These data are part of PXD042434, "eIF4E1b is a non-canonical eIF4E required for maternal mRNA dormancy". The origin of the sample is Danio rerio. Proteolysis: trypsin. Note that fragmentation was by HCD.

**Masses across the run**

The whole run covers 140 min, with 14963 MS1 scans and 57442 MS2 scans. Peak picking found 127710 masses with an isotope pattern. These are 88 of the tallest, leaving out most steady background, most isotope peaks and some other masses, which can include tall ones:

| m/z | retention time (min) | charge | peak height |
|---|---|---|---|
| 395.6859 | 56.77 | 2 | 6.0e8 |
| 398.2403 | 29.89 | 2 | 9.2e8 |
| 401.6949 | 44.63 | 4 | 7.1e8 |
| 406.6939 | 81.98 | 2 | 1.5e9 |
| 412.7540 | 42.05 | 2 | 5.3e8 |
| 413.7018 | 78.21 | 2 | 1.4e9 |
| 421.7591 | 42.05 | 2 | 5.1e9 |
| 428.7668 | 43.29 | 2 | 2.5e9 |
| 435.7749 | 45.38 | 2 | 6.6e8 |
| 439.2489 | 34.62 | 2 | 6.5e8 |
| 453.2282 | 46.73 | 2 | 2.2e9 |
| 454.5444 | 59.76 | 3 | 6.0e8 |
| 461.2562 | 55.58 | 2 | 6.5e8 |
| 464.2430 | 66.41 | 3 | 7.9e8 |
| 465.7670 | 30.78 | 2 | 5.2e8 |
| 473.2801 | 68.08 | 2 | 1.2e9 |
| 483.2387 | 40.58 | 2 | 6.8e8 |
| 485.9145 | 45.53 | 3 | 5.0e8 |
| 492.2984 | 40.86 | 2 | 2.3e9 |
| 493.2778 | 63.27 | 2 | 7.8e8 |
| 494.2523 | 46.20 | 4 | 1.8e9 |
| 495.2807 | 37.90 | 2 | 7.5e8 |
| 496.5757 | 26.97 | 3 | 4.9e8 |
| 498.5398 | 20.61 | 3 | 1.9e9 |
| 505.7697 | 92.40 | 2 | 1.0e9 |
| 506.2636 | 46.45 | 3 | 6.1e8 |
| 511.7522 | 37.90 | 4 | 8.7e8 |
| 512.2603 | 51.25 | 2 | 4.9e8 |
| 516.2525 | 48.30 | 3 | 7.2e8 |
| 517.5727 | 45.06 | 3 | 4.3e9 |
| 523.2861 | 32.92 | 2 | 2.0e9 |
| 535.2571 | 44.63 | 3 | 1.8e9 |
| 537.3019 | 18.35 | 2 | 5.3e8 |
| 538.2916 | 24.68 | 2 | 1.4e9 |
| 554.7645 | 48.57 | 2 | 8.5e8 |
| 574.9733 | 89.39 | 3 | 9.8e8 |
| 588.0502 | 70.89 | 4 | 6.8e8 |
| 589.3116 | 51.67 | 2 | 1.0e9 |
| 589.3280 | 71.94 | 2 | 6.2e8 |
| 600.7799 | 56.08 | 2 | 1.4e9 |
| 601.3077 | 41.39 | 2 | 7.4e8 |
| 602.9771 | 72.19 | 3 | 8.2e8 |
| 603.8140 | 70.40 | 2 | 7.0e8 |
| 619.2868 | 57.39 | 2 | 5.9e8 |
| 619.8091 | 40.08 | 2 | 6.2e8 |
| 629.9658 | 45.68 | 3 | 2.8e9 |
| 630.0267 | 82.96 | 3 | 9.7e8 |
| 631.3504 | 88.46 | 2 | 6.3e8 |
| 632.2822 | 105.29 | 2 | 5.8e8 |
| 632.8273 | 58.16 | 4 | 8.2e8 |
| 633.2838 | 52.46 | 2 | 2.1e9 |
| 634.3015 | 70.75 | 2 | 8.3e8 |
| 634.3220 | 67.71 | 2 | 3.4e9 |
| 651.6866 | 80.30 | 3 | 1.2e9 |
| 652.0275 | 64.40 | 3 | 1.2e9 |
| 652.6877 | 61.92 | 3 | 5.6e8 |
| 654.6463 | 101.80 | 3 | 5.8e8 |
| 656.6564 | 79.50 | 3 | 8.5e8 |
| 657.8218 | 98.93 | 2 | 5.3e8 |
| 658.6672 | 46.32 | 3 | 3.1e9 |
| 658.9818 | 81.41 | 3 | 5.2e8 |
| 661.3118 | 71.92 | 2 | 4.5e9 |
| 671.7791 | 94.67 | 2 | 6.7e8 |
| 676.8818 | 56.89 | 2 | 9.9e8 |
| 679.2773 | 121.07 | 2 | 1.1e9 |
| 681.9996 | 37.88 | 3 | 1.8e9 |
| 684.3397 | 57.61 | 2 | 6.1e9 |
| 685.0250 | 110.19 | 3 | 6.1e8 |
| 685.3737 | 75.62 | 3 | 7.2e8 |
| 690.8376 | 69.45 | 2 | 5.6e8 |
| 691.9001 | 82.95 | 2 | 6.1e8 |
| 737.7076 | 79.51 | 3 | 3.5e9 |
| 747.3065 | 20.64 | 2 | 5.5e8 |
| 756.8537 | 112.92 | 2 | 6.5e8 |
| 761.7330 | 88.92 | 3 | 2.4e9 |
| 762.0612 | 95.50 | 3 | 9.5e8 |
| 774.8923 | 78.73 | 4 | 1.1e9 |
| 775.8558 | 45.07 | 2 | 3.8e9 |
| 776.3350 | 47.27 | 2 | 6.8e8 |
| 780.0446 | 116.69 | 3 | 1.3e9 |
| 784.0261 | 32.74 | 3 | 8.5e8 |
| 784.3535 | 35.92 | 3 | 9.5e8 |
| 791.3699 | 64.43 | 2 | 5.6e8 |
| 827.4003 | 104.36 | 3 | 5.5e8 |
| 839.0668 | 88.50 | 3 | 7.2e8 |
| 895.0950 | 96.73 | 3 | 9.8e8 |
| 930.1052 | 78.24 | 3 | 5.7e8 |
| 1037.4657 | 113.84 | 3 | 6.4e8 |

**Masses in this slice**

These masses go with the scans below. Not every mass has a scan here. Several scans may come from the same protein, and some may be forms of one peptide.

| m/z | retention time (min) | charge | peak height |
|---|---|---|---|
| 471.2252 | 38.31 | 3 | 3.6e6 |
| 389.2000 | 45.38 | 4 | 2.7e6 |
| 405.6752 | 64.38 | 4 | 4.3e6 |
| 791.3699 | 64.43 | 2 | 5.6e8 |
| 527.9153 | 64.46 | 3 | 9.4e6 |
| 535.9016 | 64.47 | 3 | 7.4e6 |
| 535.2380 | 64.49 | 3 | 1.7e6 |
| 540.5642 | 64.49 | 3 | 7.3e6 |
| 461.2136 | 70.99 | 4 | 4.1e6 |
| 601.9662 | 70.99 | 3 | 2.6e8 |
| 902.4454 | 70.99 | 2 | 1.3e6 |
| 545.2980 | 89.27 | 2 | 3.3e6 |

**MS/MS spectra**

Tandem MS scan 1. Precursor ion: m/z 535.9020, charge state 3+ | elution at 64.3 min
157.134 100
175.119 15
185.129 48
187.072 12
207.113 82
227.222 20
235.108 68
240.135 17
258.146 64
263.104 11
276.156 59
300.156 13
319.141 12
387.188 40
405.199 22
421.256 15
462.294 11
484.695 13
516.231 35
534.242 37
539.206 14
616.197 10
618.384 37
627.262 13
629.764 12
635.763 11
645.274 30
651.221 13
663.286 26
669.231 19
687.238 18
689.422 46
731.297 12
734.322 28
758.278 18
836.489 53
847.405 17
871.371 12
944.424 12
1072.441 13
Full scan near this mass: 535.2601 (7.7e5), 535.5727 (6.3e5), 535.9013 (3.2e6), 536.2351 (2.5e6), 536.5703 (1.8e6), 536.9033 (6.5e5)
Ion assignments: 276.156 is y2, 405.199 is y3, 534.242 is y4, 687.238 is y5, 758.278 is y6, 871.371 is y7, 185.129 is b2, 300.156 is b3, 258.146 is y2-H2O, 387.188 is y3-H2O, 516.231 is y4-H2O, 669.231 is y5-H2O, 484.695 is y8-NH3²⁺, 157.134 is a2, 187.072 is internal AD, 207.113 is internal FS-CO, 235.108 is internal FS, 263.104 is internal DF
Candidate peptides: {"LADFSSNLAEEEEK with an aluminium ion in place of three protons (+23.958 Da); the site is not settled": "45%", "IADFSSNLAEEEEK + an aluminium ion in place of three protons (+23.958 Da) (site open)": "45%"}

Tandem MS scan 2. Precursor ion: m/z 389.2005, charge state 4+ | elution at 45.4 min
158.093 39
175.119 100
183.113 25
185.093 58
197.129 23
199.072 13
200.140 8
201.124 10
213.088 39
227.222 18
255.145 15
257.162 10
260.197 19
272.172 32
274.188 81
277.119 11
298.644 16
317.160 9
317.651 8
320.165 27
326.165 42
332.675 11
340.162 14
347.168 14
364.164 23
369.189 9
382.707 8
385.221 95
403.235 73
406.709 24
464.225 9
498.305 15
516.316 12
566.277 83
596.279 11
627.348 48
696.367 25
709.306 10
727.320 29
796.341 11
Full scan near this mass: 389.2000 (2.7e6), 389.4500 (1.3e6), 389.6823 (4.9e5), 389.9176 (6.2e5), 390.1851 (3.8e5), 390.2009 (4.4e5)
Ion assignments: 175.119 is y1, 274.188 is y2, 403.235 is y3, 516.316 is y4, 627.348 is y5, 596.279 is b5, 298.644 is b5²⁺, 727.320 is b6, 364.164 is b6²⁺, 464.225 is b8²⁺, 158.093 is y1-NH3, 257.162 is y2-NH3, 385.221 is y3-H2O, 498.305 is y4-H2O, 696.367 is y6-H2O, 709.306 is b6-H2O, 183.113 is internal IS-H2O, 199.072 is internal SE[-18.0106], 201.124 is internal IS
Candidate peptides: {"NKHESMISE[-18.0106]LEVR": "60%", "NKHESMISELE[-18.0106]VR": "15%", "NKHESMIS[-18.0106]ELEVR": "10%"}

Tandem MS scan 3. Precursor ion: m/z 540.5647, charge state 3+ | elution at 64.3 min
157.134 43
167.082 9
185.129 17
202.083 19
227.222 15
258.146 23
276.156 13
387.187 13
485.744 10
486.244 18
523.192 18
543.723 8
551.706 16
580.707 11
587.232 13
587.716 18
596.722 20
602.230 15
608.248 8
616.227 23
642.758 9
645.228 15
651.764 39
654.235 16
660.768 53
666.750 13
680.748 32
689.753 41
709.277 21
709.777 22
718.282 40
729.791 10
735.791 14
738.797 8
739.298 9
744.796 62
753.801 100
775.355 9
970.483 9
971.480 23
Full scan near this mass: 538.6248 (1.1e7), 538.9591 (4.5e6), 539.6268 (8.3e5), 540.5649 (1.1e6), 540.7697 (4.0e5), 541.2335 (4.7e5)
Ion assignments: 276.156 is y2, 543.723 is y9²⁺, 587.232 is y10²⁺, 660.768 is y11²⁺, 718.282 is y12²⁺, 753.801 is y13²⁺, 185.129 is b2, 258.146 is y2-H2O, 387.187 is y3-H2O, 651.764 is y11-H2O²⁺, 709.277 is y12-H2O²⁺, 744.796 is y13-H2O²⁺, 157.134 is a2, 202.083 is internal SN, 709.777 is y12-H2O²⁺ iso1
Candidate peptides: {"LADFSSNLAEEEEK with a calcium ion in place of two protons (+37.947 Da) (unlocalised)": "20%", "IADFSSNLAEEEEK + a calcium ion in place of two protons (+37.947 Da) (site open)": "20%", "another sequence or form": "60%"}

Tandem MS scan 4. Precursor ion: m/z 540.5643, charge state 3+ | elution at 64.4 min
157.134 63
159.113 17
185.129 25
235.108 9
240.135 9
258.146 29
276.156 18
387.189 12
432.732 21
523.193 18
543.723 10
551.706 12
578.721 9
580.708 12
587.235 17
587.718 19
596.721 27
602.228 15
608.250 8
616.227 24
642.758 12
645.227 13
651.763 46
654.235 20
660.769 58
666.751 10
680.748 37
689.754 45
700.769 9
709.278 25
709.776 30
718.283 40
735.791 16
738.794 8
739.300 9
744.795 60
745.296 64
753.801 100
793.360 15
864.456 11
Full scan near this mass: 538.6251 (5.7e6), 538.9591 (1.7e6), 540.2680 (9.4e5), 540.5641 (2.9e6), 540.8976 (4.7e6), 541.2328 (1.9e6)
Ion assignments: 276.156 is y2, 543.723 is y9²⁺, 587.235 is y10²⁺, 660.769 is y11²⁺, 718.283 is y12²⁺, 753.801 is y13²⁺, 185.129 is b2, 258.146 is y2-H2O, 387.189 is y3-H2O, 578.721 is y10-NH3²⁺, 651.763 is y11-H2O²⁺, 709.278 is y12-H2O²⁺, 709.776 is y12-NH3²⁺, 744.795 is y13-H2O²⁺, 157.134 is a2, 235.108 is internal FS, 745.296 is y13-H2O²⁺ iso1
Candidate peptides: {"LADFSSNLAEEEEK with a calcium ion in place of two protons (+37.947 Da); the site is not settled": "20%", "IADFSSNLAEEEEK, carrying a calcium ion in place of two protons (+37.947 Da) at an undetermined site": "20%", "another sequence or form": "60%"}

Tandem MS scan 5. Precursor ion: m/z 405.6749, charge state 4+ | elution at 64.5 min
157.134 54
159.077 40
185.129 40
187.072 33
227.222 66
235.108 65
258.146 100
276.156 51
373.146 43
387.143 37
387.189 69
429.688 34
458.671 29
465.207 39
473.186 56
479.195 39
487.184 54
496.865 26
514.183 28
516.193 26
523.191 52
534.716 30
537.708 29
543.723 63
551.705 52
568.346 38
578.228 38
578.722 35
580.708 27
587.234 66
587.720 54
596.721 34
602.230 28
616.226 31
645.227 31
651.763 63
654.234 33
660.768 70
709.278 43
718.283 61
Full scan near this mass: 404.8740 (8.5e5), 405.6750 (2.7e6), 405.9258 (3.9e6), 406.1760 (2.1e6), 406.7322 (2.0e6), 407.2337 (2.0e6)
Ion assignments: 276.156 is y2, 543.723 is y9²⁺, 587.234 is y10²⁺, 660.768 is y11²⁺, 718.283 is y12²⁺, 185.129 is b2, 258.146 is y2-H2O, 387.189 is y3-H2O, 534.716 is y9-H2O²⁺, 578.228 is y10-H2O²⁺, 578.722 is y10-NH3²⁺, 651.763 is y11-H2O²⁺, 709.278 is y12-H2O²⁺, 157.134 is a2, 159.077 is internal AD-CO, 187.072 is internal AD, 235.108 is internal FS
Candidate peptides: {"LADFSSNLAEEEEK, carrying a calcium ion in place of two protons (+37.947 Da) at an undetermined site": "20%", "IADFSSNLAEEEEK and a calcium ion in place of two protons (+37.947 Da), position not fixed by the fragments": "20%", "another sequence or form": "60%"}

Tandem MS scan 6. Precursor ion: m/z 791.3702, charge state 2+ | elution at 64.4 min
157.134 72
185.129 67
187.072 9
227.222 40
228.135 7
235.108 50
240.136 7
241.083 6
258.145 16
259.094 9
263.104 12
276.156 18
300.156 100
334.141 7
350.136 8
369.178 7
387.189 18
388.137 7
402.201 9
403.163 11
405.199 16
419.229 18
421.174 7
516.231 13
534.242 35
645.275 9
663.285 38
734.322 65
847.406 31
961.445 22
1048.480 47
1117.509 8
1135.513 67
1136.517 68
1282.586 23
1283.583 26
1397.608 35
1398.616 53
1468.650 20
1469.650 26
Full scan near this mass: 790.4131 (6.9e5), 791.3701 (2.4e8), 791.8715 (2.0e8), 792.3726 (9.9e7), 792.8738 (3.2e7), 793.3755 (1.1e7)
Ion assignments: 276.156 is y2, 405.199 is y3, 534.242 is y4, 663.285 is y5, 734.322 is y6, 847.406 is y7, 961.445 is y8, 1135.513 is y10, 1282.586 is y11, 1397.608 is y12, 1468.650 is y13, 185.129 is b2, 300.156 is b3, 258.145 is y2-H2O, 387.189 is y3-H2O, 516.231 is y4-H2O, 645.275 is y5-H2O, 1117.509 is y10-H2O, 157.134 is a2, 187.072 is internal AD, 228.135 is internal NL, 235.108 is internal FS, 241.083 is internal EE-H2O, 259.094 is internal EE, 263.104 is internal DF, 334.141 is internal ADF, 350.136 is internal DFS, 388.137 is internal EEE, 402.201 is internal SSNL, 421.174 is internal ADFS, 1136.517 is y10 iso1, 1283.583 is y11 iso1, 1398.616 is y12 iso1, 1469.650 is y13 iso1
Candidate peptides: {"LADFSSNLAEEEEK": "50%", "IADFSSNLAEEEEK": "50%"}

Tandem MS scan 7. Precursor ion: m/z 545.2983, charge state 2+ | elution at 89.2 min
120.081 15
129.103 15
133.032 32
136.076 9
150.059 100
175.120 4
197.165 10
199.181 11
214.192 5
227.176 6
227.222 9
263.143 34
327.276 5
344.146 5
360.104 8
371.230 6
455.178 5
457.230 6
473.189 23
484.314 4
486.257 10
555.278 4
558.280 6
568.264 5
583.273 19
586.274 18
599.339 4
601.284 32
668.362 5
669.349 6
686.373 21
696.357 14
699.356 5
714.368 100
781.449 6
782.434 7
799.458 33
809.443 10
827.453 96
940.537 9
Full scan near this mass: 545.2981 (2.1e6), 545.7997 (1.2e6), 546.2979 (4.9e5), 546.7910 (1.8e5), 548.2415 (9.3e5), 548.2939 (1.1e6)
Ion assignments: 150.059 is y1, 263.143 is y2, 371.230 is b3, 486.257 is b4, 601.284 is b5, 714.368 is b6, 827.453 is b7, 940.537 is b8, 583.273 is b5-H2O, 696.357 is b6-H2O, 809.443 is b7-H2O, 214.192 is a2, 686.373 is a6, 799.458 is a7, 199.181 is internal IL-CO, 227.176 is internal IL, 344.146 is internal DDI, 360.104 is internal EDD, 457.230 is internal DDIL, 473.189 is internal LEDD
Candidate peptides: {"KLEDDILIM": "99%"}

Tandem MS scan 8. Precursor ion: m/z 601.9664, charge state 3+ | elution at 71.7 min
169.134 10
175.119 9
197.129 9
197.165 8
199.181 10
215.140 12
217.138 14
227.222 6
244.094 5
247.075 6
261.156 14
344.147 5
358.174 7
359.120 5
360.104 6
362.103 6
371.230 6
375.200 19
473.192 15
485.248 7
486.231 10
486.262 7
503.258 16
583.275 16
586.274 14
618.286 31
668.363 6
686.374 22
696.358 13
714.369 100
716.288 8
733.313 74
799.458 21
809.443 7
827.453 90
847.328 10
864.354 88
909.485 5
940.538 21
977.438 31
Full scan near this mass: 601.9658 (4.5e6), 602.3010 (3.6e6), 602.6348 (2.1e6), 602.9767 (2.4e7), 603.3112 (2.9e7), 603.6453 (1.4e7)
Compared with scan 7, the neutral mass is about 714.30 Da heavier. The peaks in common include scan 7's b3, b4, b6, b7 and b8. Moved by the same mass: that scan's y1 to 864.354 (y7 here), y2 to 977.438 (y8 here).
Ion assignments: 261.156 is y2, 375.200 is y3, 503.258 is y4, 618.286 is y5, 733.313 is y6, 864.354 is y7, 977.438 is y8, 371.230 is b3, 486.262 is b4, 714.369 is b6, 827.453 is b7, 940.538 is b8, 358.174 is y3-NH3, 485.248 is y4-H2O, 486.231 is y4-NH3, 716.288 is y6-NH3, 847.328 is y7-NH3, 583.275 is b5-H2O, 696.358 is b6-H2O, 809.443 is b7-H2O, 686.374 is a6, 799.458 is a7, 244.094 is internal DQ, 247.075 is internal MD, 344.147 is internal DDI, 359.120 is internal DDQ, 360.104 is internal EDD, 362.103 is internal MDD, 473.192 is internal LEDD
Candidate peptides: {"KLEDDILIMDDQNNK": "99%"}

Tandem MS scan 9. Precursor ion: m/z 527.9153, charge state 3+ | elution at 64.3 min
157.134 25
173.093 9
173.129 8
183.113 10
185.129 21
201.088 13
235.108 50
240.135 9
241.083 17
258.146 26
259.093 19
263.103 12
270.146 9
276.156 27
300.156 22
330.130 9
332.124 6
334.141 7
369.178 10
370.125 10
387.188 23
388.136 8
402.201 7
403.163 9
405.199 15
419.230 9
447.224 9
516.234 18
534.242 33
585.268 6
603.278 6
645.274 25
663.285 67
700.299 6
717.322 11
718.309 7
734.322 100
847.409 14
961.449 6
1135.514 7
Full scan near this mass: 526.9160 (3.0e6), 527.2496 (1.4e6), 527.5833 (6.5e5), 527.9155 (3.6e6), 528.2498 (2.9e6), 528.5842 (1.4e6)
Ion assignments: 276.156 is y2, 405.199 is y3, 534.242 is y4, 663.285 is y5, 734.322 is y6, 847.409 is y7, 961.449 is y8, 1135.514 is y10, 185.129 is b2, 300.156 is b3, 447.224 is b4, 258.146 is y2-H2O, 387.188 is y3-H2O, 516.234 is y4-H2O, 645.274 is y5-H2O, 603.278 is b6-H2O, 717.322 is b7-H2O, 718.309 is b7-NH3, 157.134 is a2, 419.230 is a4, 173.093 is internal AE-CO, 201.088 is internal AE, 235.108 is internal FS, 241.083 is internal EE-H2O, 259.093 is internal EE, 263.103 is internal DF, 330.130 is internal AEE, 334.141 is internal ADF, 370.125 is internal EEE-H2O, 388.136 is internal EEE, 402.201 is internal SSNL
Candidate peptides: {"LADFSSNLAEEEEK": "50%", "IADFSSNLAEEEEK": "50%"}

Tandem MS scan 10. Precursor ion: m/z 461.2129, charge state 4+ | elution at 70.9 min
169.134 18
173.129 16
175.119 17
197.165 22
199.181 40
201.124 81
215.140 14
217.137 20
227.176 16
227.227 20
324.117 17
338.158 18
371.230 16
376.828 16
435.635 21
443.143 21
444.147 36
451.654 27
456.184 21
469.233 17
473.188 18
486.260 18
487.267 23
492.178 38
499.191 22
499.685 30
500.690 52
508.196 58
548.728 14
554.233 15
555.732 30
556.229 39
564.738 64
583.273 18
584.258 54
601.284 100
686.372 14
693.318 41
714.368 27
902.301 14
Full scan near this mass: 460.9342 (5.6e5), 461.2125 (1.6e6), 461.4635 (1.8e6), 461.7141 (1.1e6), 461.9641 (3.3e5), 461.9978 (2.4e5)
Ion assignments: 902.301 is y7, 451.654 is y7²⁺, 508.196 is y8²⁺, 564.738 is y9²⁺, 371.230 is b3, 486.260 is b4, 601.284 is b5, 714.368 is b6, 443.143 is y7-NH3²⁺, 499.191 is y8-H2O²⁺, 499.685 is y8-NH3²⁺, 555.732 is y9-H2O²⁺, 556.229 is y9-NH3²⁺, 469.233 is b4-NH3, 583.273 is b5-H2O, 584.258 is b5-NH3, 686.372 is a6, 199.181 is internal IL-CO, 227.176 is internal IL, 473.188 is internal LEDD
Candidate peptides: {"KLEDDILIMDDQNNK with a calcium ion in place of two protons (+37.947 Da) (unlocalised)": "40%", "another sequence or form": "60%"}

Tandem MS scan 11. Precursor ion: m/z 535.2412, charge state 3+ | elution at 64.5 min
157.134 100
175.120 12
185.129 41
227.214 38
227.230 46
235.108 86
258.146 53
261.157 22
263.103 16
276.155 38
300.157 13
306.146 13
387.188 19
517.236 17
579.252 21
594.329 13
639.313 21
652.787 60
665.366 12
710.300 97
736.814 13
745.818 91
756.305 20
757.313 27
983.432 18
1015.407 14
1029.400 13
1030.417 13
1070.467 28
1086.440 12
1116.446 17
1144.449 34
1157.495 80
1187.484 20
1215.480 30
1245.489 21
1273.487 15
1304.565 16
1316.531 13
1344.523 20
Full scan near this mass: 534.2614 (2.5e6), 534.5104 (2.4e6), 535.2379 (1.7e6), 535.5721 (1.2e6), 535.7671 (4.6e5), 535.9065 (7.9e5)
Ion assignments: 276.155 is y2, 756.305 is y6, 983.432 is y8, 1070.467 is y9, 1157.495 is y10, 579.252 is y10²⁺, 1304.565 is y11, 652.787 is y11²⁺, 710.300 is y12²⁺, 745.818 is y13²⁺, 185.129 is b2, 300.157 is b3, 258.146 is y2-H2O, 387.188 is y3-H2O, 736.814 is y13-H2O²⁺, 157.134 is a2, 235.108 is internal FS, 263.103 is internal DF
Candidate peptides: {"LADFSSNLAEEEEK plus a sodium ion in place of a proton (+21.982 Da), site not determined": "45%", "IADFSSNLAEEEEK with a sodium ion in place of a proton (+21.982 Da); the site is not settled": "45%"}

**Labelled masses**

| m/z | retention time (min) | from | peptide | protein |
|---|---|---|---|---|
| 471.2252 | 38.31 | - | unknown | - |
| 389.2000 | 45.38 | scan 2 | NKHESMISE[-18.0106]LEVR (site uncertain) | myh11a |
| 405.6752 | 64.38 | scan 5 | LADFSSNLAEEEEK + a calcium ion in place of two protons (+37.947 Da) (site open) (only a guess) | myh11a, if the peptide is right |
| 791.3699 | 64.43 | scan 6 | LADFSSNLAEEEEK (I or L uncertain) | myh11a |
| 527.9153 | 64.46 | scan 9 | LADFSSNLAEEEEK (I or L uncertain) | myh11a |
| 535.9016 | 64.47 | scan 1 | LADFSSNLAEEEEK with an aluminium ion in place of three protons (+23.958 Da); the site is not settled (I or L uncertain) | myh11a |
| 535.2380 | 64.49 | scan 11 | LADFSSNLAEEEEK with a sodium ion in place of a proton (+21.982 Da); the site is not settled (I or L uncertain) | myh11a |
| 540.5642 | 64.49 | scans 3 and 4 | LADFSSNLAEEEEK + a calcium ion in place of two protons (+37.947 Da) (site open) (only a guess) | myh11a, if the peptide is right |
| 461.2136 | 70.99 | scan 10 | KLEDDILIMDDQNNK with a calcium ion in place of two protons (+37.947 Da); the site is not settled (only a guess) | myh11a, if the peptide is right |
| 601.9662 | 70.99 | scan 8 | KLEDDILIMDDQNNK | myh11a |
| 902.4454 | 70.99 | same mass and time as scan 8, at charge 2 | KLEDDILIMDDQNNK | myh11a |
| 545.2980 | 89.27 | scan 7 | KLEDDILIM | myh11a |

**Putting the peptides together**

- Scans 1, 2, 6, 7, 8, 9 and 11: 4 peptides of Myosin-11a isoform X1 (myh11a, A0A8M9QFE6). These scans cover residues 989-1003, 1015-1028 and 1037-1049 of its 1983 residues. Scans 3, 4, 5 and 10 may belong here too.